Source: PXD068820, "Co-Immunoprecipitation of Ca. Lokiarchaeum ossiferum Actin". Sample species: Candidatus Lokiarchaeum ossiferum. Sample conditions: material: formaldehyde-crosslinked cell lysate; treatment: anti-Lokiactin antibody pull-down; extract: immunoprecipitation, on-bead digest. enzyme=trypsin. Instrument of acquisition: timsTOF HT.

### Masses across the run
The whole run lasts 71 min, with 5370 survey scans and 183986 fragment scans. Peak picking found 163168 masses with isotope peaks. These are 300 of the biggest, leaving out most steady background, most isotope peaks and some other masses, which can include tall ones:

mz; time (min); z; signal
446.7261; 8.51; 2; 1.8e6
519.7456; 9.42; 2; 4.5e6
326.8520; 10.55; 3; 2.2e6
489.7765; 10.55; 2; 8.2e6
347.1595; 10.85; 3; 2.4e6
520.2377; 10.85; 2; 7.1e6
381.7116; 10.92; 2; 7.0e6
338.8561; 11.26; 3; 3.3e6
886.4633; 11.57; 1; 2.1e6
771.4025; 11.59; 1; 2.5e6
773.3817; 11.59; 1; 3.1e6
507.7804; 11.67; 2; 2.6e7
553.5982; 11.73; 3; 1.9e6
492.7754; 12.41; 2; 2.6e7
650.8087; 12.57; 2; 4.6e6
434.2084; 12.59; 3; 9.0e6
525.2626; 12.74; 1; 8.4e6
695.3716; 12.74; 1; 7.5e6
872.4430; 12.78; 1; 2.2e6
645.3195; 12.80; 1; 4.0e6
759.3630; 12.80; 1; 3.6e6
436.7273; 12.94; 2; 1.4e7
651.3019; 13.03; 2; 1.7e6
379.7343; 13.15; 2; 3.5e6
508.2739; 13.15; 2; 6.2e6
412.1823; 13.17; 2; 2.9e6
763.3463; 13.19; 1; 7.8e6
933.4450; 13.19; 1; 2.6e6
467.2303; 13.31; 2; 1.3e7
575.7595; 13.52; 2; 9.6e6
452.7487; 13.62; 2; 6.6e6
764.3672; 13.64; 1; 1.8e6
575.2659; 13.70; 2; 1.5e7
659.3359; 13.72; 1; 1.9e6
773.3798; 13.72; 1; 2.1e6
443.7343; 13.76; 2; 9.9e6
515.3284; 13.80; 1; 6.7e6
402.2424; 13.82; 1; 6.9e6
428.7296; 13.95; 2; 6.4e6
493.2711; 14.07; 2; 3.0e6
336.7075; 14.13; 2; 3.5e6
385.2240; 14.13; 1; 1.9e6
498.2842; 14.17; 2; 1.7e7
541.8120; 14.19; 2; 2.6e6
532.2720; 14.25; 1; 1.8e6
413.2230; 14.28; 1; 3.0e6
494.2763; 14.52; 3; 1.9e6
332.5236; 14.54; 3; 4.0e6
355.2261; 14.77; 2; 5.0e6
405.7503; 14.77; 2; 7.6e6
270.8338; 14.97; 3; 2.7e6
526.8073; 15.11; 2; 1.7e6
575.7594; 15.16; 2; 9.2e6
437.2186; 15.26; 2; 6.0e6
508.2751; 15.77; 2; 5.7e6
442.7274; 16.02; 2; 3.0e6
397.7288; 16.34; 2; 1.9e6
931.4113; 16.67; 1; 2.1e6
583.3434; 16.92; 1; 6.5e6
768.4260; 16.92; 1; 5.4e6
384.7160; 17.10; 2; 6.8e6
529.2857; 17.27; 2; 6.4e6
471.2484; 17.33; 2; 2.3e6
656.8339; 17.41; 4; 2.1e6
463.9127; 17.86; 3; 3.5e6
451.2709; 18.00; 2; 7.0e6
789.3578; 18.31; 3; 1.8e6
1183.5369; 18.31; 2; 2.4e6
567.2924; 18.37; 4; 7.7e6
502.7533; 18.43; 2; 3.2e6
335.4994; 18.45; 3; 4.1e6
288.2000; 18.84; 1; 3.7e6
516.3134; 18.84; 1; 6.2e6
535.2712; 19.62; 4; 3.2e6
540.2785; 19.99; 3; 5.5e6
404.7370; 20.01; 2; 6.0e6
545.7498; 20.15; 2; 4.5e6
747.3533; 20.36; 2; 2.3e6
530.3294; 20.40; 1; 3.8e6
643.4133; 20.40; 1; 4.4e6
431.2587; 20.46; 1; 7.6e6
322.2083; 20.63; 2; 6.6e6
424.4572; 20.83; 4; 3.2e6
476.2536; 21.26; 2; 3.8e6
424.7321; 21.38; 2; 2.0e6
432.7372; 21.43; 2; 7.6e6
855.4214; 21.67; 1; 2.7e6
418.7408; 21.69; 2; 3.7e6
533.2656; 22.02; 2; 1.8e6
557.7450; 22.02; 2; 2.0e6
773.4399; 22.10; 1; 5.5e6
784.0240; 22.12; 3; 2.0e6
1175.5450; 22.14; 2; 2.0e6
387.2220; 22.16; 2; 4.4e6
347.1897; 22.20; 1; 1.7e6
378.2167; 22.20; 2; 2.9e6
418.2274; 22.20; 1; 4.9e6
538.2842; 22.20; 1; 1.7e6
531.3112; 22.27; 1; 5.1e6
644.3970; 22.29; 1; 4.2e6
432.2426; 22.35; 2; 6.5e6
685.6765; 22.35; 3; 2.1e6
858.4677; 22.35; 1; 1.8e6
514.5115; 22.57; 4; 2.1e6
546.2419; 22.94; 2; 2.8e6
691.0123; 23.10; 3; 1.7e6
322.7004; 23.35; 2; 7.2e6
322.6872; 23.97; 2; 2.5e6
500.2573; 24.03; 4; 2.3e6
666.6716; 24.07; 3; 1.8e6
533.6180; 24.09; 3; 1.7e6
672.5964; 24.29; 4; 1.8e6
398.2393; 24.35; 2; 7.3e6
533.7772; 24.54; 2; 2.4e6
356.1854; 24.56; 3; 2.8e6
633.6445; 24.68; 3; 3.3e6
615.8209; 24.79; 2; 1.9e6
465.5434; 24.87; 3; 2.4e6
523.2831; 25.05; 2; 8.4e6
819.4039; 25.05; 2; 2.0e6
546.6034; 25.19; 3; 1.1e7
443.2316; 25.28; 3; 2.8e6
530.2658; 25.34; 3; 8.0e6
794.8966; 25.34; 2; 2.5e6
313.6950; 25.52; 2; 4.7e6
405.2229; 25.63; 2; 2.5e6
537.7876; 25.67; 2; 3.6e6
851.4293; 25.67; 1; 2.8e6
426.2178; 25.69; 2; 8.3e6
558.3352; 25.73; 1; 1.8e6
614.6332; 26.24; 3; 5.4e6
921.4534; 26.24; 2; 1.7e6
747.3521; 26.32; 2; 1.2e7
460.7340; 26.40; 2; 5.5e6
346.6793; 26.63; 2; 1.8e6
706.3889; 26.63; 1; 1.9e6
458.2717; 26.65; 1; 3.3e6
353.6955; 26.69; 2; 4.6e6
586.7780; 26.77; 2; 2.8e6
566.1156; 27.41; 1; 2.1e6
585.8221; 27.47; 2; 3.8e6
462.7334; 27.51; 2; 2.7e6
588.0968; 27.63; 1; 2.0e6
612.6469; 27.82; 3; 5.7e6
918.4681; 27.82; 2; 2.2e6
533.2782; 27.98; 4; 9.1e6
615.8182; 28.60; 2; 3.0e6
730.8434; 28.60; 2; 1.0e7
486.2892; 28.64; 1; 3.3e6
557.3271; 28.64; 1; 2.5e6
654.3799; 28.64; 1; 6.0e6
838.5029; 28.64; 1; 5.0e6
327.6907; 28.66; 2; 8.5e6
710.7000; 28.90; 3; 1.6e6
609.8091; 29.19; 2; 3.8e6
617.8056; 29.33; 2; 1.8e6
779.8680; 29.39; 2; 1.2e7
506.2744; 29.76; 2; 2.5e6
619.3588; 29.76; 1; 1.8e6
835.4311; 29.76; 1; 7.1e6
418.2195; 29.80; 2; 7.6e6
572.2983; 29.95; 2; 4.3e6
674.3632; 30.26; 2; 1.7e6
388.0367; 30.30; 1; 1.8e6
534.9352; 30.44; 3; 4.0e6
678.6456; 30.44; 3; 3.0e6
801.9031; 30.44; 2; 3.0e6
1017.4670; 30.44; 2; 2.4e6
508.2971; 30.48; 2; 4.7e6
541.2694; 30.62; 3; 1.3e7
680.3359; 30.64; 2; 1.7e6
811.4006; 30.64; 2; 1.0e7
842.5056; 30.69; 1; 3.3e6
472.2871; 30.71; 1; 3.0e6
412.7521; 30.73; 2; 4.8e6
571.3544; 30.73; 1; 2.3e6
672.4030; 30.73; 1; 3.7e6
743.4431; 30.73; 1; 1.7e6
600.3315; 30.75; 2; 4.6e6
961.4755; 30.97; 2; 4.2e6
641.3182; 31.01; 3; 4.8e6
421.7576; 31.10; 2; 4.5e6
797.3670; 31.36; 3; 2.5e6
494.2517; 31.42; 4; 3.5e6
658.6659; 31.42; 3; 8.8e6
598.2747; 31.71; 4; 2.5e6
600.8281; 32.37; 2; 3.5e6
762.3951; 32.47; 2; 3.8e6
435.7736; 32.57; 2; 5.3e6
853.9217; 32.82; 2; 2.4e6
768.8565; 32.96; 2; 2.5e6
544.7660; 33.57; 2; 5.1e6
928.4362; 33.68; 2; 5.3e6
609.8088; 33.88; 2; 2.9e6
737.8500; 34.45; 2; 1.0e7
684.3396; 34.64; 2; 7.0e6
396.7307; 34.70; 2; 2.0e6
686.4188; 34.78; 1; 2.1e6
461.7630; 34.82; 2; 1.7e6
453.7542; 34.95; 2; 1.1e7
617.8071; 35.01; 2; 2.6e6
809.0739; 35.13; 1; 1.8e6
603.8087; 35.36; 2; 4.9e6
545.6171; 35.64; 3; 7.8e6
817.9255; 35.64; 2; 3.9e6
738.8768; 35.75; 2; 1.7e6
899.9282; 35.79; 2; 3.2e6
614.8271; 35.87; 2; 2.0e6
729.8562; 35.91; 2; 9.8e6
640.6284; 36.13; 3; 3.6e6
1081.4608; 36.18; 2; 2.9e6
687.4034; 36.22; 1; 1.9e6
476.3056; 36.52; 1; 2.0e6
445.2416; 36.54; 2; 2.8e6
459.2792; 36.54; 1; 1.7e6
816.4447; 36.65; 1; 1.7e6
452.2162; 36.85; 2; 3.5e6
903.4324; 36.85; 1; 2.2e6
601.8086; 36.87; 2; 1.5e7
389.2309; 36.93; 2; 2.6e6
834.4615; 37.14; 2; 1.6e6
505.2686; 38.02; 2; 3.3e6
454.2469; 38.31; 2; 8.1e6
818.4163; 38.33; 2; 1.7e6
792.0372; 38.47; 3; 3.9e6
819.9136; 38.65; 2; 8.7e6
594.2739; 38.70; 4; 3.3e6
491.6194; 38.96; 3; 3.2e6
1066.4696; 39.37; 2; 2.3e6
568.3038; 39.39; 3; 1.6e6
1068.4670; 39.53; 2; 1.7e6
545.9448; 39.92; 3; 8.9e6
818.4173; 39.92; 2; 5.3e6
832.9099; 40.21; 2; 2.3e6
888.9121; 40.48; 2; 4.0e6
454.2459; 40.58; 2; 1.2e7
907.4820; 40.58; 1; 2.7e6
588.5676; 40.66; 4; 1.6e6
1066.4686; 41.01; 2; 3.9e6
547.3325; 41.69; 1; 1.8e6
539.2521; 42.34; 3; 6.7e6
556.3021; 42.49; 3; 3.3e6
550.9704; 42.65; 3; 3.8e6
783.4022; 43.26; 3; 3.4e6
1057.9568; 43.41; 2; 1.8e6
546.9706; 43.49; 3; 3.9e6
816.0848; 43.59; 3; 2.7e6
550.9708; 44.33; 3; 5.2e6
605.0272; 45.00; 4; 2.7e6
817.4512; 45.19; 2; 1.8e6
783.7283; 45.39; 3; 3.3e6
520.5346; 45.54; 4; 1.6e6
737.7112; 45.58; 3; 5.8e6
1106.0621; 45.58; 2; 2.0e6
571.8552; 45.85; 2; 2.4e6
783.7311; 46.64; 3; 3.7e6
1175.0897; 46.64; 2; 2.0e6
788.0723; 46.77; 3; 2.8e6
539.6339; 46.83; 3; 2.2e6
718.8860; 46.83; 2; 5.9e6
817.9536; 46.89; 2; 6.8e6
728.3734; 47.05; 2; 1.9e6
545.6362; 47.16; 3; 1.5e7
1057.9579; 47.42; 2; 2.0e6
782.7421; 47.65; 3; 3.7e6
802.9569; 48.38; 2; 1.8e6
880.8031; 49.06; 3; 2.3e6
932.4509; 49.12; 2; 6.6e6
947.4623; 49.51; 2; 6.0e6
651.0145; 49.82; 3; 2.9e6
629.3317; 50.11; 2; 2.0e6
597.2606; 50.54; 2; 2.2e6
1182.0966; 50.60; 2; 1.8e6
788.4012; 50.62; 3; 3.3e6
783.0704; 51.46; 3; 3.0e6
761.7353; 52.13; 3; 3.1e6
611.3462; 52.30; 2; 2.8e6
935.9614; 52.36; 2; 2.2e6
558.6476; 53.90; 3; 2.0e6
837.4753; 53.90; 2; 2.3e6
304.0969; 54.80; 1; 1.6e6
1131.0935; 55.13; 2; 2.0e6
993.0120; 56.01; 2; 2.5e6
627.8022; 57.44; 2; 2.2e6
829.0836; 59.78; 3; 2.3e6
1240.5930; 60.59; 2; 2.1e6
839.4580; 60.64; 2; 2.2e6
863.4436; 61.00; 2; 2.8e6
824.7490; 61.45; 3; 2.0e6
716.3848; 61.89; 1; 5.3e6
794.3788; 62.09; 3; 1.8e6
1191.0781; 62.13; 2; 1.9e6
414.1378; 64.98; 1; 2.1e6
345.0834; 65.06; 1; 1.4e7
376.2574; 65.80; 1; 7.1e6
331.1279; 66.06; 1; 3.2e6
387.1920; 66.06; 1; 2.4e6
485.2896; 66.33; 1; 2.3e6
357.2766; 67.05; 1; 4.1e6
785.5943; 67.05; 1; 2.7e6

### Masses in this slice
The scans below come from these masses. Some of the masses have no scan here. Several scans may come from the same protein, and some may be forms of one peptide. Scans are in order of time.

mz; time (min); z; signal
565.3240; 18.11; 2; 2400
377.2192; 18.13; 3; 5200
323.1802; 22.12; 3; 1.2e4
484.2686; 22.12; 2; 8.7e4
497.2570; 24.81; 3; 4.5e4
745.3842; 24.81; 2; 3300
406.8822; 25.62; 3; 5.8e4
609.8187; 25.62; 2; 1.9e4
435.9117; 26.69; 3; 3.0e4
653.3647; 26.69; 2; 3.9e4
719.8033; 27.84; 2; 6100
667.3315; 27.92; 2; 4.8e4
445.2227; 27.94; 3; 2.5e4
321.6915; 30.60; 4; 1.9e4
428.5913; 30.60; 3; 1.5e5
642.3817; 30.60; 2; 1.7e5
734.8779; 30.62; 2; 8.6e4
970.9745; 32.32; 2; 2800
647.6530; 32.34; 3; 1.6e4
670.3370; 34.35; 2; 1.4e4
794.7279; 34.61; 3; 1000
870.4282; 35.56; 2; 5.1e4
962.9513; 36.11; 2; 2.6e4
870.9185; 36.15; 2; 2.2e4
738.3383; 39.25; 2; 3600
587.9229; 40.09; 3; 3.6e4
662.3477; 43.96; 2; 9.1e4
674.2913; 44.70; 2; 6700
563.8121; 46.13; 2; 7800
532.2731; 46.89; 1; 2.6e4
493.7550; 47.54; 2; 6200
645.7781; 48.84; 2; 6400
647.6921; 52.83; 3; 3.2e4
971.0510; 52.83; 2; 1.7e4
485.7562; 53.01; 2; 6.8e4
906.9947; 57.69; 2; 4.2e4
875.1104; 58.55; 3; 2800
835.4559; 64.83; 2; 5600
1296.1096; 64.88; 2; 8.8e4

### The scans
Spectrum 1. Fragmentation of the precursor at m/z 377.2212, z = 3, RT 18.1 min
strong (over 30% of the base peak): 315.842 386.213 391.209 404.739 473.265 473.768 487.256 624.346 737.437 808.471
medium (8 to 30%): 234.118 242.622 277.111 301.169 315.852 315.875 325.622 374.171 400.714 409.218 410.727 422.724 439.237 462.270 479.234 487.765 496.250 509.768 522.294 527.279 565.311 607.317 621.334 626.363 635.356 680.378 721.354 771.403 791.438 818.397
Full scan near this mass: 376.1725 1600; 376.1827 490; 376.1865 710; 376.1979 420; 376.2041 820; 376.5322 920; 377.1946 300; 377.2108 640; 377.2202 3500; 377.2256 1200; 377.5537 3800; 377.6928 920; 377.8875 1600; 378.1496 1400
Ion assignments: {"624.346": "y5", "737.437": "y6 +I", "808.471": "y7 +A", "404.739": "y7(2+)", "473.265": "y8(2+) +H", "607.317": "y5-NH3", "791.438": "y7-NH3"}
Peptide call: ALHAIYRGTK (fairly confident, 90%)

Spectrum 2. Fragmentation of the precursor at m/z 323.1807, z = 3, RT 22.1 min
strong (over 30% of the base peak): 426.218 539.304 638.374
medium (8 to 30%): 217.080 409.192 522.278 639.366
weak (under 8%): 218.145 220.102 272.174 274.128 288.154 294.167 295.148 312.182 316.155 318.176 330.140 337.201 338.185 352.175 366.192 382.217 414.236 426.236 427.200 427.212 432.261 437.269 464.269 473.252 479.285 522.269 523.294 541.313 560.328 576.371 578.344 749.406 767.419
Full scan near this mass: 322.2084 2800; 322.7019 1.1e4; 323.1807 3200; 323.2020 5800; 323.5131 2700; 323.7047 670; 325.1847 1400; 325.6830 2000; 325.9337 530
Ion assignments: {"312.182": "y2 +HR", "426.218": "y4 +GG", "539.304": "y5 +L", "638.374": "y6 +V", "767.419": "y7 +E", "294.167": "y2-H2O", "295.148": "y2-NH3", "352.175": "y3-NH3", "409.192": "y4-NH3", "522.278": "y5-NH3", "749.406": "y7-H2O", "217.080": "internal-SE"}
Peptide call: LSEVLGGHR (confident, 99%)

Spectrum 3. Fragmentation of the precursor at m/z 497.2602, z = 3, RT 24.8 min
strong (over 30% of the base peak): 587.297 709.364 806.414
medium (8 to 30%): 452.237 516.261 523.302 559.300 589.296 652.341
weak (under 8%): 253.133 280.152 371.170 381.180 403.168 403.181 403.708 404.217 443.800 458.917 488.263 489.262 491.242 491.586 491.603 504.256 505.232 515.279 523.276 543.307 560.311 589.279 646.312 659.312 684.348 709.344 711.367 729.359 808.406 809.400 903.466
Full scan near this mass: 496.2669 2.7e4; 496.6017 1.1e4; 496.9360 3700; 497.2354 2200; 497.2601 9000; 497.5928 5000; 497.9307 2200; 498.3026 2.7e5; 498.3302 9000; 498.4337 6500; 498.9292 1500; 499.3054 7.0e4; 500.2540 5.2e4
Ion assignments: {"523.302": "y4", "652.341": "y5 +E", "709.364": "y6 +G", "806.414": "y7 +P", "403.708": "y7(2+)", "903.466": "y8 +P", "452.237": "y8(2+)", "458.917": "y12(3+)", "403.181": "b3 +DRM", "516.261": "b4 +I", "587.297": "b5 +A", "684.348": "b6 +P", "488.263": "a4", "559.300": "a5", "491.586": "prec-NH3(3+)"}
Peptide call: DRMIAPPGEGYKR (confident, 99%)

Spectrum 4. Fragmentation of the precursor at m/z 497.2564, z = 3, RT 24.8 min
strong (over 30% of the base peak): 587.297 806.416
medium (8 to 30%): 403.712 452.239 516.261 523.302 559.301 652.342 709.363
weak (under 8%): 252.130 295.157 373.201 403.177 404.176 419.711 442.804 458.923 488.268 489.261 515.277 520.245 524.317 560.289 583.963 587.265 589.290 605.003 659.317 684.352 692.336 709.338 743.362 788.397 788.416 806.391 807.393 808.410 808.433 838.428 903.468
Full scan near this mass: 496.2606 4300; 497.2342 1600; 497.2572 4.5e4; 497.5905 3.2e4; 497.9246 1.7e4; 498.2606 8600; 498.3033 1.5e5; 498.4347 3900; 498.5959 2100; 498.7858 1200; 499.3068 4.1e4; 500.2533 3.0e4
Same precursor as scan 3 and at about the same time. Recurring here: scan 3's b6, y4, y5, y6, y7, y7(2+), y8 and y8(2+).
Ion assignments: {"523.302": "y4", "652.342": "y5 +E", "709.363": "y6 +G", "806.416": "y7 +P", "403.712": "y7(2+)", "903.468": "y8 +P", "452.239": "y8(2+)", "403.177": "b3 +DRM", "516.261": "b4 +I", "587.297": "b5 +A", "684.352": "b6 +P", "838.428": "b8 +PG", "692.336": "y6-NH3", "488.268": "a4", "559.301": "a5"}
Peptide call: DRMIAPPGEGYKR (confident, 99%)

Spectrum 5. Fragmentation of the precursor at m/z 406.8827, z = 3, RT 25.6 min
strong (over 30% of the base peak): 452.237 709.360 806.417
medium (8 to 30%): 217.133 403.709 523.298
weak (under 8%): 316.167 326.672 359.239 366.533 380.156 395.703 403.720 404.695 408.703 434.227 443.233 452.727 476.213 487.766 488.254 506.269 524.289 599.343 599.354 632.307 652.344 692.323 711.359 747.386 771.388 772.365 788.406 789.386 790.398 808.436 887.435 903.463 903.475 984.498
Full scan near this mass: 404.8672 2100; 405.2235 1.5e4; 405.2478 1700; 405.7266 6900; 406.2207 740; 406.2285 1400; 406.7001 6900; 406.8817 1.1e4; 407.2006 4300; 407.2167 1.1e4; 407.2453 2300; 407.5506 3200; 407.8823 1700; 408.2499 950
Compared with scan 4, the neutral mass is about 271.12 Da lighter. Shared peaks include scan 4's y4, y5, y6, y7, y7(2+), y8 and y8(2+).
Ion assignments: {"523.298": "y4", "652.344": "y5 +E", "326.672": "y5(2+)", "709.360": "y6 +G", "806.417": "y7 +P", "403.709": "y7(2+)", "903.463": "y8 +P", "452.237": "y8(2+)", "487.766": "y9(2+) +A", "316.167": "b3 +MIA", "506.269": "y4-NH3", "692.323": "y6-NH3", "788.406": "y7-H2O", "789.386": "y7-NH3", "443.233": "y8-H2O(2+)", "217.133": "a2", "632.307": "internal-PGEGYK"}
Peptide call: MIAPPGEGYKR (confident, 99%)

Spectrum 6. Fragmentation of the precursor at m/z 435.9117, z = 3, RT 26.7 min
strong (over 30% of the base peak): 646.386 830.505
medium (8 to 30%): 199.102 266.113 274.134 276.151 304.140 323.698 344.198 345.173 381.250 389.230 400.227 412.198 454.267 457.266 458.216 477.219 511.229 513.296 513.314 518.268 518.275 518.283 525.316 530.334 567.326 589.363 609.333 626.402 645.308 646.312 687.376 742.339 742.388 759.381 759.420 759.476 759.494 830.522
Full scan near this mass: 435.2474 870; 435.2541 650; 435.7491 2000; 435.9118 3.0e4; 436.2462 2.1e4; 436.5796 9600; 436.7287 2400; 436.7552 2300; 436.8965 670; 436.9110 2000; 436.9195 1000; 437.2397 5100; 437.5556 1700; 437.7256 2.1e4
Ion assignments: {"589.363": "y5", "646.386": "y6 +G", "323.698": "y6(2+)", "759.476": "y7 +I", "830.505": "y8 +A", "567.326": "y11(2+) +TAM", "345.173": "b4", "609.333": "y12-NH3(2+)"}
Peptide call: ATTAMAIGSNIKK (confident, 99%)

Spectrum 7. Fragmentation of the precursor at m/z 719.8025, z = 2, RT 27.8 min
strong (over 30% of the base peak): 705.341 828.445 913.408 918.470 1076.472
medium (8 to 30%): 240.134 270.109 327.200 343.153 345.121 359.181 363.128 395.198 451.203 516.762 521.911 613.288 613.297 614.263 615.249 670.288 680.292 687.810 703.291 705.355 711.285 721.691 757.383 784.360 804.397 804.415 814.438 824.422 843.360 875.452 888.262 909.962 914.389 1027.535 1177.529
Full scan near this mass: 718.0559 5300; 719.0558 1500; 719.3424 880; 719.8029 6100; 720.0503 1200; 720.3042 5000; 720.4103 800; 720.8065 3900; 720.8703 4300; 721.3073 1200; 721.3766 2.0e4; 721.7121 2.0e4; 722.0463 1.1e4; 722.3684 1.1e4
Ion assignments: {"451.203": "y4", "614.263": "y5 +Y", "784.360": "y7 +GI", "913.408": "y8 +E", "1076.472": "y9 +Y", "1177.529": "y10 +T", "363.128": "b3 +M(+15.99)NT", "345.121": "b3-H2O", "711.285": "prec-NH3(2+)"}
Peptide call: M(+15.99)NTYEGIYGSC(+57.02)K (confident, 99%)

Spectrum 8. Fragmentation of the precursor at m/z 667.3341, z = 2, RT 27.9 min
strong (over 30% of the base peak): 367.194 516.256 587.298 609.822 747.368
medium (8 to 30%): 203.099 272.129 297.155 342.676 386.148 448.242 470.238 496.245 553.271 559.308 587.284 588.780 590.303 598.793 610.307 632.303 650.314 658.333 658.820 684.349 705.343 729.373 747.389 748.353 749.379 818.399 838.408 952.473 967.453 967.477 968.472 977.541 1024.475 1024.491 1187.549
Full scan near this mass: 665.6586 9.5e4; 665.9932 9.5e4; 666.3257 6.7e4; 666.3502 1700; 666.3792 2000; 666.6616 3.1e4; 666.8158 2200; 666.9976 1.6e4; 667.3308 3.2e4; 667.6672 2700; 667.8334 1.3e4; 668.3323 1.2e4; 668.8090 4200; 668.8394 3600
Compared with scan 4, the neutral mass is about 156.09 Da lighter. Recurring here: that scan's b4, b5, b6 and b8. Moved by the same mass: that scan's y5 to 496.245 (y4 here), y6 to 553.271 (y5 here), y7 to 650.314 (y6 here), y8 to 747.368 (y7 here).
Ion assignments: {"367.194": "y3 +GYK", "496.245": "y4 +E", "553.271": "y5 +G", "650.314": "y6 +P", "747.368": "y7 +P", "818.399": "y8 +A", "609.822": "y11(2+) +RMI", "516.256": "b4", "587.298": "b5 +A", "684.349": "b6 +P", "342.676": "b6(2+)", "838.408": "b8 +PG", "967.477": "b9 +E", "1024.491": "b10 +G", "1187.549": "b11 +Y", "632.303": "y6-H2O", "386.148": "b3-NH3", "658.333": "prec-H2O(2+)", "658.820": "prec-NH3(2+)"}
Peptide call: DRMIAPPGEGYK (confident, 99%)

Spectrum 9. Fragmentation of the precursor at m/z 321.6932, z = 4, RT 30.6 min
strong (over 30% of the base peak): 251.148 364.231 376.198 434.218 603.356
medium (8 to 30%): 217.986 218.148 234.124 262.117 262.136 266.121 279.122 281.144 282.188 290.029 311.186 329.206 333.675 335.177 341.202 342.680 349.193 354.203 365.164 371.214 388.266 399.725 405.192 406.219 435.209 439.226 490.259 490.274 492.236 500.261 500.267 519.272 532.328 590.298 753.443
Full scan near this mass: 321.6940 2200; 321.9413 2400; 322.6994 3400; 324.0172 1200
Ion assignments: {"218.148": "y2 +AK", "341.202": "y7(2+)", "251.148": "b2 +LH", "364.231": "b3 +I", "603.356": "b6 +PAA", "266.121": "internal-AHG"}
Peptide call: LHIPAAHGVGIAK (fairly confident, 90%)

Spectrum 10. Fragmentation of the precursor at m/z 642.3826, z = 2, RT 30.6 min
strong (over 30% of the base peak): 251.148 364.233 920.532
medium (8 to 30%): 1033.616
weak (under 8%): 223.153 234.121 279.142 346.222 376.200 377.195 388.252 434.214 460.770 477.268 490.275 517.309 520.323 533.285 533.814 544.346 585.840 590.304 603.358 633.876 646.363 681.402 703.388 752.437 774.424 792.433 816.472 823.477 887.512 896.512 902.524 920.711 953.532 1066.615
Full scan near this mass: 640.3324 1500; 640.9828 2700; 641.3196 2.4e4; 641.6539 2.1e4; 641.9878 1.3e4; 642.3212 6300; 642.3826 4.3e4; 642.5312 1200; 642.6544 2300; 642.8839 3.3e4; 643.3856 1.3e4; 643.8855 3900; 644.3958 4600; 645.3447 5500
The same neutral mass as scan 9, at another charge and at about the same time. Shared peaks include that scan's b2, b3 and b6.
Ion assignments: {"388.252": "y4", "544.346": "y6 +GV", "681.402": "y7 +H", "752.437": "y8 +A", "823.477": "y9 +A", "920.532": "y10 +P", "460.770": "y10(2+)", "1033.616": "y11 +I", "517.309": "y11(2+)", "585.840": "y12(2+) +H", "251.148": "b2 +LH", "364.233": "b3 +I", "603.358": "b6 +PAA", "896.512": "b9 +HGV", "953.532": "b10 +G", "477.268": "b10(2+)", "1066.615": "b11 +I", "533.814": "b11(2+)", "346.222": "b3-H2O", "223.153": "a2", "633.876": "prec-NH3(2+)", "377.195": "internal-PAAH", "434.214": "internal-PAAHG", "533.285": "internal-PAAHGV"}
Peptide call: LHIPAAHGVGIAK (confident, 99%)

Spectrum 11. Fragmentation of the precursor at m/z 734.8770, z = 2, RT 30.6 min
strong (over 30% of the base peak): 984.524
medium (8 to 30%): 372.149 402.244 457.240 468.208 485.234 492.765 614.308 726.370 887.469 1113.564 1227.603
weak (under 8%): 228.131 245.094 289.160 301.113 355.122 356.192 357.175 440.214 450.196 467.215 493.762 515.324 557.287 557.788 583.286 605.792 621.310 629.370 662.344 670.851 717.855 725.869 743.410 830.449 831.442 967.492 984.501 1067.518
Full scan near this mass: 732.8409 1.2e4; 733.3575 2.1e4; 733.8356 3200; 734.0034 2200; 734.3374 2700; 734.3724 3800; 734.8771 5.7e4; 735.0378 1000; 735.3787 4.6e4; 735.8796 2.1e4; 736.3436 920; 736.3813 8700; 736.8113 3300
Ion assignments: {"289.160": "y2 +NR", "402.244": "y3 +I", "515.324": "y4 +I", "629.370": "y5 +N", "743.410": "y6 +N", "830.449": "y7 +S", "887.469": "y8 +G", "984.524": "y9 +P", "492.765": "y9(2+)", "1113.564": "y10 +E", "557.287": "y10(2+)", "1227.603": "y11 +N", "614.308": "y11(2+)", "670.851": "y12(2+) +I", "356.192": "b4", "485.234": "b5 +E", "1067.518": "b11", "967.492": "y9-NH3", "605.792": "y11-NH3(2+)", "662.344": "y12-NH3(2+)", "468.208": "b5-NH3", "621.310": "b7-H2O", "457.240": "a5", "725.869": "prec-H2O(2+)", "726.370": "prec-NH3(2+)", "357.175": "internal-INE", "583.286": "internal-PGSNNI", "557.788": "y10(2+) 13C"}
Peptide call: GAINEPGSNNIINR (confident, 99%)

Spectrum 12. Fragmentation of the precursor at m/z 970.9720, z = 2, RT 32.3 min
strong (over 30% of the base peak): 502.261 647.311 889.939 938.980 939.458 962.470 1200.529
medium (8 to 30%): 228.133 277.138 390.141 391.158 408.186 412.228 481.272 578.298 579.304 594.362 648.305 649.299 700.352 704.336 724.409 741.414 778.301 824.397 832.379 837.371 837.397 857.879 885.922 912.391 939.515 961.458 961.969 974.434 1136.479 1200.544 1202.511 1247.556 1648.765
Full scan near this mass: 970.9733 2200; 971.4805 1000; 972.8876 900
Ion assignments: {"408.186": "y3 +NM(+15.99)K", "578.298": "y5 +AV", "837.371": "y8 +GSD", "974.434": "y9 +H", "1200.529": "y11 +PE", "885.922": "y17(2+)", "228.133": "b3 +IGG", "741.414": "b8", "824.397": "b17(2+)", "391.158": "y3-NH3", "594.362": "b7-H2O", "961.969": "prec-H2O(2+)", "962.470": "prec-NH3(2+)"}
Peptide call: IGGIGITEPEHGSDAVNM(+15.99)K (fairly confident, 90%)

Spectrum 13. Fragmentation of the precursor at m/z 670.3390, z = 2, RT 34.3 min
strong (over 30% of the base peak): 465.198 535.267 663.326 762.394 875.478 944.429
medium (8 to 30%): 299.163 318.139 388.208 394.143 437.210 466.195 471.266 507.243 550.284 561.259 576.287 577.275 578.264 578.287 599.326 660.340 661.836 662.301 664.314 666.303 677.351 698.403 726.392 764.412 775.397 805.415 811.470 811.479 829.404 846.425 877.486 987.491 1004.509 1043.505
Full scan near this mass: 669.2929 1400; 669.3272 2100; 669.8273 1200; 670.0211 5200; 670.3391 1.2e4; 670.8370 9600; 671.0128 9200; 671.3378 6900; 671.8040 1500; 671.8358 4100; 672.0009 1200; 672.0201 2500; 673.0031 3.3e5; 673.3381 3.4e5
Ion assignments: {"535.267": "y5", "663.326": "y6 +Q", "762.394": "y7 +V", "875.478": "y8 +I", "465.198": "b4", "578.287": "b5 +I", "677.351": "b6 +V", "805.415": "b7 +Q", "471.266": "y5-CH4SO", "599.326": "y6-CH4SO", "811.479": "y8-CH4SO", "987.491": "y9-NH3", "507.243": "internal-TYEI"}
Peptide call: ATYEIVQVM(+15.99)GGR (fairly confident, 90%)

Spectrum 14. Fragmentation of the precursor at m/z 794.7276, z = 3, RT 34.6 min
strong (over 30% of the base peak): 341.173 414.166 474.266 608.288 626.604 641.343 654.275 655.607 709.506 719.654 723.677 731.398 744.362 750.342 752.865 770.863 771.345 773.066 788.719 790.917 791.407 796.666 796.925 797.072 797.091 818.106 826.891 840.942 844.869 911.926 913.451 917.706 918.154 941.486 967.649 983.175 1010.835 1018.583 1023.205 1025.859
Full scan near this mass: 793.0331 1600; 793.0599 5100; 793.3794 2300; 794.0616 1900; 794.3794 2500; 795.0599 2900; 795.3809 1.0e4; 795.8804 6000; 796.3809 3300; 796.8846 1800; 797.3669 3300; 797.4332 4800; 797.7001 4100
Ion assignments: {"474.266": "y5", "731.398": "y8 +AVS", "752.865": "y15(2+)", "744.362": "y15-NH3(2+)", "788.719": "prec-H2O(3+)"}
Peptide call: IHKGETPDPM(+15.99)DEATLAVSAAQGK (tentative, 60%)

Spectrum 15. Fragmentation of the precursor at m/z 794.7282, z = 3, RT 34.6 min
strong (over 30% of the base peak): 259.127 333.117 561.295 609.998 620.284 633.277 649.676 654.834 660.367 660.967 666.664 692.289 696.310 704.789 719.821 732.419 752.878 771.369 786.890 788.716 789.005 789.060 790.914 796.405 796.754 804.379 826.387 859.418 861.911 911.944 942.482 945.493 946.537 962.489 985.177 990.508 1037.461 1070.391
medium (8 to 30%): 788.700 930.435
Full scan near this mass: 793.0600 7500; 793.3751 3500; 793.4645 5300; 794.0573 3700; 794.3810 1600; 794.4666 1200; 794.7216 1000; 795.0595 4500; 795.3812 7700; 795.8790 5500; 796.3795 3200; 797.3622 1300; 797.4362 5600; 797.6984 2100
Ion assignments: {"561.295": "y6", "660.367": "y7 +V", "752.878": "y15(2+)", "826.387": "b15(2+)", "861.911": "b16(2+) +A", "788.716": "prec-H2O(3+)", "789.060": "prec-NH3(3+)"}
Peptide call: IHKGETPDPM(+15.99)DEATLAVSAAQGK (tentative, 60%)

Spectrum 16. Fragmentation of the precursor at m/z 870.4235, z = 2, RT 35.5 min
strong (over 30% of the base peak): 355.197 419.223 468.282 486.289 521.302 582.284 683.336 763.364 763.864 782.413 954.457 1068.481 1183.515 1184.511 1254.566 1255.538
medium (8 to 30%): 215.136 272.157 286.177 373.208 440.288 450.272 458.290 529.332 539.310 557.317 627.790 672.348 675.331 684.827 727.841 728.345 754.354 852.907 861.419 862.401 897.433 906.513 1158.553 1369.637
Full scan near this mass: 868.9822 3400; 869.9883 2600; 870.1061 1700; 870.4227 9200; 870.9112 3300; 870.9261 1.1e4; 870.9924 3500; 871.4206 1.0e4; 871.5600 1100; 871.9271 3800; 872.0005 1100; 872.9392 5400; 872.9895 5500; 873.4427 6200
Ion assignments: {"419.223": "y4", "582.284": "y5 +Y", "683.336": "y6 +T", "782.413": "y7 +V", "897.433": "y8 +D", "954.457": "y9 +G", "1068.481": "y10 +N", "1183.515": "y11 +D", "1254.566": "y12 +A", "627.790": "y12(2+)", "727.841": "y14(2+) +SI", "763.364": "y15(2+) +A", "215.136": "b2 +TL", "286.177": "b3 +A", "373.208": "b4 +S", "486.289": "b5 +I", "672.348": "b7 +AD", "1158.553": "b12", "675.331": "y13-H2O(2+)", "754.354": "y15-H2O(2+)", "355.197": "b4-H2O", "468.282": "b5-H2O", "539.310": "b6-H2O", "861.419": "prec-H2O(2+)", "728.345": "y14(2+) 13C", "763.864": "y15(2+) 13C", "1184.511": "y11 13C"}
Peptide call: TLASIADNGDVTYNGTK (confident, 99%)

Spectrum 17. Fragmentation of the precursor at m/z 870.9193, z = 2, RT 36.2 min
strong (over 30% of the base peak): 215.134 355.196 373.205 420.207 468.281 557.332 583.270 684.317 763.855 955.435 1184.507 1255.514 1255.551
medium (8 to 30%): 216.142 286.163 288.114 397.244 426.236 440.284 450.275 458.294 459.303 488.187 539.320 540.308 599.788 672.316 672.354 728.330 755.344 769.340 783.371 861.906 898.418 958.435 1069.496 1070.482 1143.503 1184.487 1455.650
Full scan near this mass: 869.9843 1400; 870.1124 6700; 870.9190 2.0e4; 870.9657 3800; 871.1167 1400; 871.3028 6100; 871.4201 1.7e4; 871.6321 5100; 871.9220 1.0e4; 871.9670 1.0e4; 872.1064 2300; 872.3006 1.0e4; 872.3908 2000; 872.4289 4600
Against scan 16, the neutral mass is about 0.99 Da heavier. The peaks in common include that scan's b4 and b7. Shifted by that mass: that scan's y4 to 420.207, y5 to 583.270, y6 to 684.317, y8 to 898.418, y9 to 955.435.
Ion assignments: {"420.207": "y4", "583.270": "y5 +Y", "684.317": "y6 +T", "898.418": "y8 +DV", "955.435": "y9 +G", "1069.496": "y10 +N", "1184.507": "y11 +D", "1255.551": "y12 +A", "1455.650": "y14 +SI", "728.330": "y14(2+)", "763.855": "y15(2+) +A", "373.205": "b4", "557.332": "b6 +IA", "672.354": "b7 +D", "958.435": "b10 +NGD", "755.344": "y15-NH3(2+)", "355.196": "b4-H2O", "468.281": "b5-H2O", "539.320": "b6-H2O", "861.906": "prec-H2O(2+)"}
Peptide call: TLASIADNGDVTYN(+0.98)GTK (fairly confident, 85%)

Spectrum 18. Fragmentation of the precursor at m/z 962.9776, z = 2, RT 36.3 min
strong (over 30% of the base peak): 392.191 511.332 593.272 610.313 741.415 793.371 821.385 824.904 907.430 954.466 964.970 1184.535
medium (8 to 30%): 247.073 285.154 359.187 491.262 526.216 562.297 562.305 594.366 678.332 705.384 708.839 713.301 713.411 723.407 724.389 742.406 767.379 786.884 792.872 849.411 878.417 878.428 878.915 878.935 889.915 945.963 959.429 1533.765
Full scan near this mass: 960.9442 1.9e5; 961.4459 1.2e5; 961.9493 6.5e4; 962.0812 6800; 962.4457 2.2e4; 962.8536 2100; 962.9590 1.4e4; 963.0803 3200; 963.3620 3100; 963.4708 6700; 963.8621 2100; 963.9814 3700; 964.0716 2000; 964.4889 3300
Compared with scan 12, the neutral mass is about 15.99 Da lighter. The peaks in common include that scan's b8. Moved by the same mass: scan 12's y3 to 392.191, y5 to 562.305, y8 to 821.385, y11 to 1184.535.
Ion assignments: {"392.191": "y3 +NMK", "491.262": "y4 +V", "562.305": "y5 +A", "821.385": "y8 +GSD", "1184.535": "y11 +PEH", "792.872": "y15(2+)", "849.411": "y16(2+) +I", "511.332": "b6", "741.415": "b8 +TE", "1533.765": "b16", "767.379": "b16(2+)", "889.915": "b18(2+) +NM", "594.366": "b7-H2O", "723.407": "b8-H2O", "708.839": "b15-H2O(2+)", "954.466": "prec-NH3(2+)", "285.154": "internal-AVN"}
Peptide call: IGGIGITEPEHGSDAVNMK (confident, 99%)

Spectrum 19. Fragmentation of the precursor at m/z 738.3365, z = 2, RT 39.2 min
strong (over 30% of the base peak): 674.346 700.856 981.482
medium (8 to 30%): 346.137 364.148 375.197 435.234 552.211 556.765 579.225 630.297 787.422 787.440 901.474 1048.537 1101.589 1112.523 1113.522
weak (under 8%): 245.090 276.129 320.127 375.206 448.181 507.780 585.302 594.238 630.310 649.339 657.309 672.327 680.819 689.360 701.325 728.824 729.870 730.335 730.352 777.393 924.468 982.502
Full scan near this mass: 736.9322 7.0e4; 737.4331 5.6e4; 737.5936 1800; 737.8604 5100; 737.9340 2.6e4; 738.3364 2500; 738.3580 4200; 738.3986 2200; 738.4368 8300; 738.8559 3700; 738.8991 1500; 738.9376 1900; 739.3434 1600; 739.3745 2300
Ion assignments: {"435.234": "y3 +C(+57.02)KK", "649.339": "y5 +DV", "777.393": "y6 +Q", "924.468": "y7 +F", "981.482": "y8 +G", "1112.523": "y9 +M", "556.765": "y9(2+)", "630.297": "y10(2+) +F", "680.819": "y11(2+) +T", "364.148": "b3 +DTF", "552.211": "b5 +MG", "346.137": "b3-H2O", "448.181": "internal-GFQD", "1113.522": "y9 13C"}
Peptide call: DTFMGFQDVC(+57.02)KK (confident, 99%)

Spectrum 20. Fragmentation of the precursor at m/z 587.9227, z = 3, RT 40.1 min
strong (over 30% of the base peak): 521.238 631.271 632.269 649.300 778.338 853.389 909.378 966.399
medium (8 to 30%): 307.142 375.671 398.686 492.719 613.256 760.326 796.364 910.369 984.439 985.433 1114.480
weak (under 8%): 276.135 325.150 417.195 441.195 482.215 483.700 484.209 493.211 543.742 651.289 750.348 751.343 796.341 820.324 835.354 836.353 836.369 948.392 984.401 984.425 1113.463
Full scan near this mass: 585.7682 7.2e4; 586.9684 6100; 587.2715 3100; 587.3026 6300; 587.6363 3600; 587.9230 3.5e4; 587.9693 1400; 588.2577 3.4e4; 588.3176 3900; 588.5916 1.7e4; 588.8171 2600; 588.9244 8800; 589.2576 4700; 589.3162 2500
Ion assignments: {"307.142": "y2 +C(+57.02)K", "521.238": "y4 +DV", "649.300": "y5 +Q", "325.150": "y5(2+)", "796.364": "y6 +F", "398.686": "y6(2+)", "853.389": "y7 +G", "984.425": "y8 +M", "492.719": "y8(2+)", "631.271": "b5", "778.338": "b6 +F", "909.378": "b7 +M", "966.399": "b8 +G", "483.700": "b8(2+)", "1113.463": "b9 +F", "632.269": "y5-NH3", "836.353": "y7-NH3", "484.209": "y8-NH3(2+)", "1114.480": "y9-NH3", "613.256": "b5-H2O", "760.326": "b6-H2O", "948.392": "b8-H2O", "276.135": "internal-FQ"}
Peptide call: EERDTFMGFQDVC(+57.02)K (confident, 99%)

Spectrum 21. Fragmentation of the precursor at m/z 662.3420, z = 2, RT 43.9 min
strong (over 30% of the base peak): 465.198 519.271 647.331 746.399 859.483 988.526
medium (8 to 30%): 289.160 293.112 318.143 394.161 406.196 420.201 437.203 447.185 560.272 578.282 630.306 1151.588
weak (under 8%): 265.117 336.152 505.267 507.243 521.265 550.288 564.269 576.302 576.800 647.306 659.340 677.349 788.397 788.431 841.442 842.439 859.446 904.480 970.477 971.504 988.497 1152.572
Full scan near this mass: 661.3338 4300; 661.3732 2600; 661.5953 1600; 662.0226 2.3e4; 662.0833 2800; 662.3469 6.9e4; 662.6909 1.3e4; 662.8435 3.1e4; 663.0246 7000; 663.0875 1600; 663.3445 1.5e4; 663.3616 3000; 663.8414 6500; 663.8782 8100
Relative to scan 13, the neutral mass is about 15.99 Da lighter. Shared peaks include scan 13's b4, b5 and b6. Shifted by that mass: scan 13's y5 to 519.271, y6 to 647.331, y7 to 746.399, y8 to 859.483.
Ion assignments: {"289.160": "y3 +GGR", "420.201": "y4 +M", "519.271": "y5 +V", "647.331": "y6 +Q", "746.399": "y7 +V", "859.483": "y8 +I", "988.526": "y9 +E", "1151.588": "y10 +Y", "576.302": "y10(2+)", "336.152": "b3 +ATY", "465.198": "b4 +E", "578.282": "b5 +I", "677.349": "b6 +V", "904.480": "b8 +QV", "630.306": "y6-NH3", "971.504": "y9-NH3", "318.143": "b3-H2O", "447.185": "b4-H2O", "560.272": "b5-H2O", "659.340": "b6-H2O", "437.203": "a4", "550.288": "a5", "265.117": "internal-TY", "293.112": "internal-YE", "394.161": "internal-TYE", "406.196": "internal-YEI", "505.267": "internal-YEIV", "507.243": "internal-TYEI", "576.800": "y10(2+) 13C"}
Peptide call: ATYEIVQVMGGR (confident, 99%)

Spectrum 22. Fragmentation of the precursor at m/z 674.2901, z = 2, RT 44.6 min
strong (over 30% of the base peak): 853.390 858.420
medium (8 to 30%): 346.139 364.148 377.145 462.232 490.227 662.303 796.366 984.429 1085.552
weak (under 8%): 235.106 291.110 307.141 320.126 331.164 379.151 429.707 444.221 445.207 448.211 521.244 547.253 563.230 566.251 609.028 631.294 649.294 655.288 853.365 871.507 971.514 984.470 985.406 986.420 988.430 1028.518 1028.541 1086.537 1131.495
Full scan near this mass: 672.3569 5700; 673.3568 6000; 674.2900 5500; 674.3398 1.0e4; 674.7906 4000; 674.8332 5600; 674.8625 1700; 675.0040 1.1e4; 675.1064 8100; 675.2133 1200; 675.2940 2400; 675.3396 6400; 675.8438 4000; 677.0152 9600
Compared with scan 19, this peptide measures about 128.09 Da lighter. Recurring here: that scan's b3. Shifted by that mass: scan 19's y3 to 307.141 (y2 here), y5 to 521.244 (y4 here), y6 to 649.294 (y5 here), y7 to 796.366 (y6 here), y8 to 853.390 (y7 here).
Ion assignments: {"307.141": "y2 +C(+57.02)K", "521.244": "y4 +DV", "649.294": "y5 +Q", "796.366": "y6 +F", "853.390": "y7 +G", "984.429": "y8 +M", "1131.495": "y9 +F", "566.251": "y9(2+)", "364.148": "b3 +DTF", "631.294": "y5-H2O", "346.139": "b3-H2O", "490.227": "internal-FQDV"}
Peptide call: DTFMGFQDVC(+57.02)K (confident, 99%)

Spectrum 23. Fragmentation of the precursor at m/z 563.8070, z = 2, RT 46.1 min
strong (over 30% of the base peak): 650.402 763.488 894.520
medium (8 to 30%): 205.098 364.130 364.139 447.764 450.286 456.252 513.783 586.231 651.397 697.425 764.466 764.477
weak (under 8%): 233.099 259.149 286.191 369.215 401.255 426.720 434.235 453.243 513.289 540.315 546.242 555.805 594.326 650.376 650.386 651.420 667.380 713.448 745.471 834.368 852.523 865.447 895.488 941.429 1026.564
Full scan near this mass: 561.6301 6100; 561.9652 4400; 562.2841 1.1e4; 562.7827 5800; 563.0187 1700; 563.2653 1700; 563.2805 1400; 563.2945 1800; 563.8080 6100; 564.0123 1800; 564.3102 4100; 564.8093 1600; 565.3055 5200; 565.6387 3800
Ion assignments: {"450.286": "y3 +FKR", "650.402": "y5 +SL", "763.488": "y6 +L", "894.520": "y7 +M", "447.764": "y7(2+)", "513.289": "y8(2+) +M", "233.099": "b2 +TM", "364.139": "b3 +M", "286.191": "y2-NH3", "745.471": "y6-H2O", "546.242": "b5-H2O"}
Peptide call: TMMLSLFKR (confident, 99%)

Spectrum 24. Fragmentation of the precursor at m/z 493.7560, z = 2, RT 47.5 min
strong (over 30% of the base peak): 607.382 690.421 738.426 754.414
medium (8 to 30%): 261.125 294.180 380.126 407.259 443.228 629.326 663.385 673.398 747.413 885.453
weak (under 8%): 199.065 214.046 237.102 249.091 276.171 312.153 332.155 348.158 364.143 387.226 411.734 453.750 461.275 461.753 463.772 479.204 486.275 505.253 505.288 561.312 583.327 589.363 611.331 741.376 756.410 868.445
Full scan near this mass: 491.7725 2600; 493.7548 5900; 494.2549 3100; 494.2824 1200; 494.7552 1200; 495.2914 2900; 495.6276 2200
Ion assignments: {"294.180": "y2 +FK", "407.259": "y3 +L", "607.382": "y5 +LS", "754.414": "y6 +M(+15.99)", "885.453": "y7 +M", "443.228": "y7(2+)", "380.126": "b3 +TMM(+15.99)", "276.171": "y2-H2O", "589.363": "y5-H2O", "868.445": "y7-NH3", "629.326": "b6-CH4SO", "461.753": "prec-CH4SO(2+)", "261.125": "internal-M(+15.99)L", "348.158": "internal-M(+15.99)LS", "461.275": "internal-LSLF"}
Peptide call: TMM(+15.99)LSLFK (leaning, 75%) / TM(+15.99)MLSLFK (doubtful, 25%)

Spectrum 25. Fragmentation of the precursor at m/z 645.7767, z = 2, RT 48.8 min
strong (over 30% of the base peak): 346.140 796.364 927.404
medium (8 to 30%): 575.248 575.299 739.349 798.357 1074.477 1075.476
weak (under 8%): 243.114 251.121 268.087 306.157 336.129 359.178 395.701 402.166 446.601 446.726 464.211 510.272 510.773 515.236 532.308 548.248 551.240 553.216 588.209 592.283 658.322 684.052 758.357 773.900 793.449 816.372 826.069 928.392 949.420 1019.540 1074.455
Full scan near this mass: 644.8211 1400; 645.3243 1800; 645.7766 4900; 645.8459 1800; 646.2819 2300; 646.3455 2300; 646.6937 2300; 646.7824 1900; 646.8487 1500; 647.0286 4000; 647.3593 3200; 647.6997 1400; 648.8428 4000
Against scan 22, this peptide measures about 57.03 Da lighter. Shifted by that mass: scan 22's y4 to 464.211, y6 to 739.349, y7 to 796.364, y8 to 927.404, y9 to 1074.477.
Ion assignments: {"464.211": "y4", "592.283": "y5 +Q", "739.349": "y6 +F", "796.364": "y7 +G", "927.404": "y8 +M", "1074.477": "y9 +F", "575.248": "y5-NH3", "346.140": "b3-H2O"}
Peptide call: DTFMGFQDVCK (confident, 99%)

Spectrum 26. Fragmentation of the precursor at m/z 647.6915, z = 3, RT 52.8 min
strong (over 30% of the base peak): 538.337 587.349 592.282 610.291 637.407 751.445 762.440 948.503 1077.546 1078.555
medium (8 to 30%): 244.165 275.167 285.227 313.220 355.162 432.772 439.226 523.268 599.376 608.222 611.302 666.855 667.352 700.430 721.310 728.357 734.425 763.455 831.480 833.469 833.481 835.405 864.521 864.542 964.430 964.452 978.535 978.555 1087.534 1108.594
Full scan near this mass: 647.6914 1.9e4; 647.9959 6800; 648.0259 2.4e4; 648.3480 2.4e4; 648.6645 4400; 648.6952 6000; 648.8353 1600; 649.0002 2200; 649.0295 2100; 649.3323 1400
Ion assignments: {"244.165": "y2 +PK", "599.376": "y5 +EIL", "762.440": "y6 +Y", "833.481": "y7 +A", "948.503": "y8 +D", "1077.546": "y9 +E", "313.220": "b3 +KLA", "538.337": "b5 +PQ", "637.407": "b6 +V", "751.445": "b7 +N", "864.521": "b8 +I", "432.772": "b8(2+)", "1108.594": "b10 +ED", "734.425": "b7-NH3", "285.227": "a3", "439.226": "internal-PQVN", "1078.555": "y9 13C"}
Peptide call: KLAPQVNIEDAYEILPK (confident, 99%)

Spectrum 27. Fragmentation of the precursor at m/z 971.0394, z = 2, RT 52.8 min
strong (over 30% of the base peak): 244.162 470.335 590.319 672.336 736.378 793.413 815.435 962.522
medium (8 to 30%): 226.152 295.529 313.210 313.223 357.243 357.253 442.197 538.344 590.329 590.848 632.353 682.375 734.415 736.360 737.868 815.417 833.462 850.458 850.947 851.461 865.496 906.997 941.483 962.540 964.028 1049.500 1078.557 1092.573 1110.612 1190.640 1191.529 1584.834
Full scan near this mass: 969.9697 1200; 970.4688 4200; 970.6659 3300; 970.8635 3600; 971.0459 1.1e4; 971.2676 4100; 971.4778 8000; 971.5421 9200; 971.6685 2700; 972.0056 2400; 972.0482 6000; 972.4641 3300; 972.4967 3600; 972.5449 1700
The same neutral mass as scan 26, at another charge and at about the same time. The peaks in common include that scan's b3, b5, y2 and y7.
Ion assignments: {"244.162": "y2 +PK", "357.253": "y3 +L", "470.335": "y4 +I", "833.462": "y7 +AYE", "1190.640": "y10 +IED", "850.458": "y15(2+)", "906.997": "y16(2+) +L", "313.223": "b3 +KLA", "538.344": "b5 +PQ", "590.319": "b11(2+)", "736.378": "b13(2+) +YE", "1584.834": "b14 +I", "734.415": "b7-NH3", "962.522": "prec-NH3(2+)"}
Peptide call: KLAPQVNIEDAYEILPK (confident, 98%)

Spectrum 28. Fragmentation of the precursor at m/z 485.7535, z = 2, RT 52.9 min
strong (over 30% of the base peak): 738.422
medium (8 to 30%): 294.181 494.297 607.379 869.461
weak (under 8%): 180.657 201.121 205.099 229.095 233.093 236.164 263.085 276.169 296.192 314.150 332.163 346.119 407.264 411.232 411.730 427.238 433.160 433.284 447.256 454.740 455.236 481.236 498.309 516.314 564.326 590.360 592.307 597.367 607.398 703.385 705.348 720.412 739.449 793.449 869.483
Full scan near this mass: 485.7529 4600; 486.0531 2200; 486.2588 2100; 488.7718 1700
Relative to scan 23, this peptide measures about 156.11 Da lighter. Recurring here: scan 23's b2. Moved by the same mass: that scan's y3 to 294.181 (y2 here), y5 to 494.297 (y4 here), y6 to 607.379 (y5 here), y7 to 738.422 (y6 here).
Ion assignments: {"294.181": "y2 +FK", "407.264": "y3 +L", "494.297": "y4 +S", "607.379": "y5 +L", "738.422": "y6 +M", "869.461": "y7 +M", "233.093": "b2 +TM", "276.169": "y2-H2O", "590.360": "y5-NH3", "720.412": "y6-H2O", "205.099": "a2", "201.121": "internal-LS", "332.163": "internal-MLS"}
Peptide call: TMMLSLFK (confident, 99%)

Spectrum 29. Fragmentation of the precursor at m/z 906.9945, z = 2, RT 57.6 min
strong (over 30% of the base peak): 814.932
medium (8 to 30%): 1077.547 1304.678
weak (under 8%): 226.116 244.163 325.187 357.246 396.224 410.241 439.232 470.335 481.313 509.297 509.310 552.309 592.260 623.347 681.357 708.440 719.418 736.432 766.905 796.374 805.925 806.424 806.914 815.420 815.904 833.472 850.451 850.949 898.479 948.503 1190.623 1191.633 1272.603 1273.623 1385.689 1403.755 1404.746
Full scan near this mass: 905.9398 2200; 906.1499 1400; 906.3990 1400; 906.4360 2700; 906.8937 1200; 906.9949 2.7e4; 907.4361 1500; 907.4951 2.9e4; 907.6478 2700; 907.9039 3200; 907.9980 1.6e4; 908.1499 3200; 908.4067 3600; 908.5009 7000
Relative to scan 26, the neutral mass is about 128.08 Da lighter. The peaks in common include that scan's y2, y7, y8 and y9. Shifted by that mass: scan 26's b8 to 736.432 (b7 here).
Ion assignments: {"244.163": "y2 +PK", "357.246": "y3 +L", "470.335": "y4 +I", "833.472": "y7 +AYE", "948.503": "y8 +D", "1077.547": "y9 +E", "1190.623": "y10 +I", "1304.678": "y11 +N", "1403.755": "y12 +V", "814.932": "y14(2+) +PQ", "850.451": "y15(2+) +A", "410.241": "b4", "509.310": "b5 +V", "623.347": "b6 +N", "736.432": "b7 +I", "805.925": "y14-H2O(2+)", "806.424": "y14-NH3(2+)", "719.418": "b7-NH3", "481.313": "a5", "708.440": "a7", "898.479": "prec-NH3(2+)", "325.187": "internal-PQV", "396.224": "internal-APQV", "439.232": "internal-PQVN", "681.357": "internal-PQVNIE", "850.949": "y15(2+) 13C", "1191.633": "y10 13C"}
Peptide call: LAPQVNIEDAYEILPK (confident, 99%)

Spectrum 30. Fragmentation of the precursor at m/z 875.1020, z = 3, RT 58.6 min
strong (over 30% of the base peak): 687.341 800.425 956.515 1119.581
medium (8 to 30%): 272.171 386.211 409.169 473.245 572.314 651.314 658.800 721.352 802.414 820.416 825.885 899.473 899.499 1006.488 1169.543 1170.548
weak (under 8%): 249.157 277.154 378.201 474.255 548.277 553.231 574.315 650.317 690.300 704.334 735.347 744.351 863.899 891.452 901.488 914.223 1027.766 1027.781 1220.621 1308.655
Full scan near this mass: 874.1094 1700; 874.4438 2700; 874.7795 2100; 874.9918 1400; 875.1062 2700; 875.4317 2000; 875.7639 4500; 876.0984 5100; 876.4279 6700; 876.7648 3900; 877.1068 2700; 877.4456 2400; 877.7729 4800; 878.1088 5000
Ion assignments: {"272.171": "y2 +PR", "386.211": "y3 +N", "473.245": "y4 +S", "572.314": "y5 +V", "687.341": "y6 +D", "800.425": "y7 +L", "899.499": "y8 +V", "956.515": "y9 +G", "1119.581": "y10 +Y", "1220.621": "y11 +T", "277.154": "b2 +IY", "378.201": "b3 +T", "650.317": "b6 +TNG", "721.352": "b7 +A", "820.416": "b8 +V", "891.452": "b9 +A", "1006.488": "b10 +D", "1169.543": "b11 +Y", "802.414": "b8-H2O", "249.157": "a2", "409.169": "internal-STYG", "1170.548": "b11 13C"}
Peptide call: IYTTNGAVADYFSTYGVLDVSNPR (confident, 99%)

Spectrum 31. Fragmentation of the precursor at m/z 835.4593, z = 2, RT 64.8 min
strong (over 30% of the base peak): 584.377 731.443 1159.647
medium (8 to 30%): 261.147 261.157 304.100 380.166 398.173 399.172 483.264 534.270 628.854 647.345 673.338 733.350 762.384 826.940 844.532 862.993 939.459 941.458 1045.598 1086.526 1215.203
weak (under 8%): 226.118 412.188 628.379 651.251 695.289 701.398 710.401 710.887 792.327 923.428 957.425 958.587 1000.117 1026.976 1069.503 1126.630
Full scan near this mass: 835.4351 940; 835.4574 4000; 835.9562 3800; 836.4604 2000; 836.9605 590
Ion assignments: {"261.157": "y2 +NK", "584.377": "y5 +PLL", "731.443": "y6 +F", "844.532": "y7 +I", "958.587": "y8 +N", "1045.598": "y9 +S", "1159.647": "y10 +N", "710.401": "y12(2+) +FI", "398.173": "b3 +YSF", "939.459": "b8", "1086.526": "b9 +F", "701.398": "y12-H2O(2+)", "380.166": "b3-H2O", "1069.503": "b9-NH3", "826.940": "prec-NH3(2+)"}
Peptide call: YSFINSNIFPLLNK (confident, 99%)

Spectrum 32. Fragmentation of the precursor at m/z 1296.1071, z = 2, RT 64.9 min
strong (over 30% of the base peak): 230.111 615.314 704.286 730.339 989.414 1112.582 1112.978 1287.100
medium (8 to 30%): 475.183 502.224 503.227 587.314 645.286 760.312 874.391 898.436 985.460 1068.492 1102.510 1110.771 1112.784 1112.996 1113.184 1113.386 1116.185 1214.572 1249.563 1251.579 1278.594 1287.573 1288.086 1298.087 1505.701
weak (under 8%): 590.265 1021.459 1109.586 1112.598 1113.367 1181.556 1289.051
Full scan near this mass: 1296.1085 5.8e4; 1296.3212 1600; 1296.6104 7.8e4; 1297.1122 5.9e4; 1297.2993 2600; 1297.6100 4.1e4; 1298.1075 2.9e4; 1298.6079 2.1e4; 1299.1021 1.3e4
Ion assignments: none
Peptide call: no confident match

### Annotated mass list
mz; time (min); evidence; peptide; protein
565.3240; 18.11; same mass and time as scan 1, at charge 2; ALHAIYRGTK; Crotonobetainyl-CoA reductase (A0ABY6HW85)
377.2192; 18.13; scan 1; ALHAIYRGTK; Crotonobetainyl-CoA reductase (A0ABY6HW85)
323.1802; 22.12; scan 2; LSEVLGGHR; Crotonobetainyl-CoA reductase (A0ABY6HW85)
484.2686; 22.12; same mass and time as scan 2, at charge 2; LSEVLGGHR; Crotonobetainyl-CoA reductase (A0ABY6HW85)
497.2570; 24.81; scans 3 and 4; DRMIAPPGEGYKR; Crotonobetainyl-CoA reductase (A0ABY6HW85)
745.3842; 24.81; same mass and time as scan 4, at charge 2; DRMIAPPGEGYKR; Crotonobetainyl-CoA reductase (A0ABY6HW85)
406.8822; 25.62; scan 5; MIAPPGEGYKR; Crotonobetainyl-CoA reductase (A0ABY6HW85)
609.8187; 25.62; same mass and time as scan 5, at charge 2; MIAPPGEGYKR; Crotonobetainyl-CoA reductase (A0ABY6HW85)
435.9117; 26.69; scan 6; ATTAMAIGSNIKK; Crotonobetainyl-CoA reductase (A0ABY6HW85)
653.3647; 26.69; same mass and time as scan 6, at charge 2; ATTAMAIGSNIKK; Crotonobetainyl-CoA reductase (A0ABY6HW85)
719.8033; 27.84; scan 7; M(+15.99)NTYEGIYGSC(+57.02)K; Crotonobetainyl-CoA reductase (A0ABY6HW85)
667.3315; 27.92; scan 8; DRMIAPPGEGYK; Crotonobetainyl-CoA reductase (A0ABY6HW85)
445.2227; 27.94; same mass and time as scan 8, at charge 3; DRMIAPPGEGYK; Crotonobetainyl-CoA reductase (A0ABY6HW85)
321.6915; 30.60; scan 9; LHIPAAHGVGIAK; Crotonobetainyl-CoA reductase (A0ABY6HW85)
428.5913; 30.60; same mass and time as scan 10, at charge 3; LHIPAAHGVGIAK; Crotonobetainyl-CoA reductase (A0ABY6HW85)
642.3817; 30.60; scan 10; LHIPAAHGVGIAK; Crotonobetainyl-CoA reductase (A0ABY6HW85)
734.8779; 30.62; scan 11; GAINEPGSNNIINR; Crotonobetainyl-CoA reductase (A0ABY6HW85)
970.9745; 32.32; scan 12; IGGIGITEPEHGSDAVNM(+15.99)K; Crotonobetainyl-CoA reductase (A0ABY6HW85)
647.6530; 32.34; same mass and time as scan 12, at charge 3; IGGIGITEPEHGSDAVNM(+15.99)K; Crotonobetainyl-CoA reductase (A0ABY6HW85)
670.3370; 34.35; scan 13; ATYEIVQVM(+15.99)GGR; Crotonobetainyl-CoA reductase (A0ABY6HW85)
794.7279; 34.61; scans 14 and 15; IHKGETPDPM(+15.99)DEATLAVSAAQGK (uncertain); Crotonobetainyl-CoA reductase (A0ABY6HW85), if the peptide is right
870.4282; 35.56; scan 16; TLASIADNGDVTYNGTK; Crotonobetainyl-CoA reductase (A0ABY6HW85)
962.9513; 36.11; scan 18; IGGIGITEPEHGSDAVNMK; Crotonobetainyl-CoA reductase (A0ABY6HW85)
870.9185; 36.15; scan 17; TLASIADNGDVTYN(+0.98)GTK; Crotonobetainyl-CoA reductase (A0ABY6HW85)
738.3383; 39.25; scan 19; DTFMGFQDVC(+57.02)KK; Crotonobetainyl-CoA reductase (A0ABY6HW85)
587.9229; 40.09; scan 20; EERDTFMGFQDVC(+57.02)K; Crotonobetainyl-CoA reductase (A0ABY6HW85)
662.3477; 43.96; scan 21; ATYEIVQVMGGR; Crotonobetainyl-CoA reductase (A0ABY6HW85)
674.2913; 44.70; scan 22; DTFMGFQDVC(+57.02)K; Crotonobetainyl-CoA reductase (A0ABY6HW85)
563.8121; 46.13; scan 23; TMMLSLFKR; Crotonobetainyl-CoA reductase (A0ABY6HW85)
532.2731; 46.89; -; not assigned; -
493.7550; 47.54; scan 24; TMM(+15.99)LSLFK (site uncertain); Crotonobetainyl-CoA reductase (A0ABY6HW85)
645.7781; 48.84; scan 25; DTFMGFQDVCK; Crotonobetainyl-CoA reductase (A0ABY6HW85)
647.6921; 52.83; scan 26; KLAPQVNIEDAYEILPK; Crotonobetainyl-CoA reductase (A0ABY6HW85)
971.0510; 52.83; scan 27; KLAPQVNIEDAYEILPK; Crotonobetainyl-CoA reductase (A0ABY6HW85)
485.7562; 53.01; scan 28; TMMLSLFK; Crotonobetainyl-CoA reductase (A0ABY6HW85)
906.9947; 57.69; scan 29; LAPQVNIEDAYEILPK; Crotonobetainyl-CoA reductase (A0ABY6HW85)
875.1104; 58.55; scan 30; IYTTNGAVADYFSTYGVLDVSNPR; Crotonobetainyl-CoA reductase (A0ABY6HW85)
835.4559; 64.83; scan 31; YSFINSNIFPLLNK; Crotonobetainyl-CoA reductase (A0ABY6HW85)
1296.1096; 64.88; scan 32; not assigned; -

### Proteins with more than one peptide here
- Scans 1, 2, 3, 4, 5, 6, 7, 8, 9, 10, 11, 12, 13, 16, 17, 18, 19, 20, 21, 22, 23, 24, 25, 26, 27, 28, 29, 30 and 31: 21 peptides of Crotonobetainyl-CoA reductase (NEF87_003131, A0ABY6HW85). These scans cover residues 29-73, 83-94, 138-207, 209-217, 227-239, 250-262, 374-399, 406-414 and 427-439 of its 521 residues. Scans 14 and 15 may belong here too.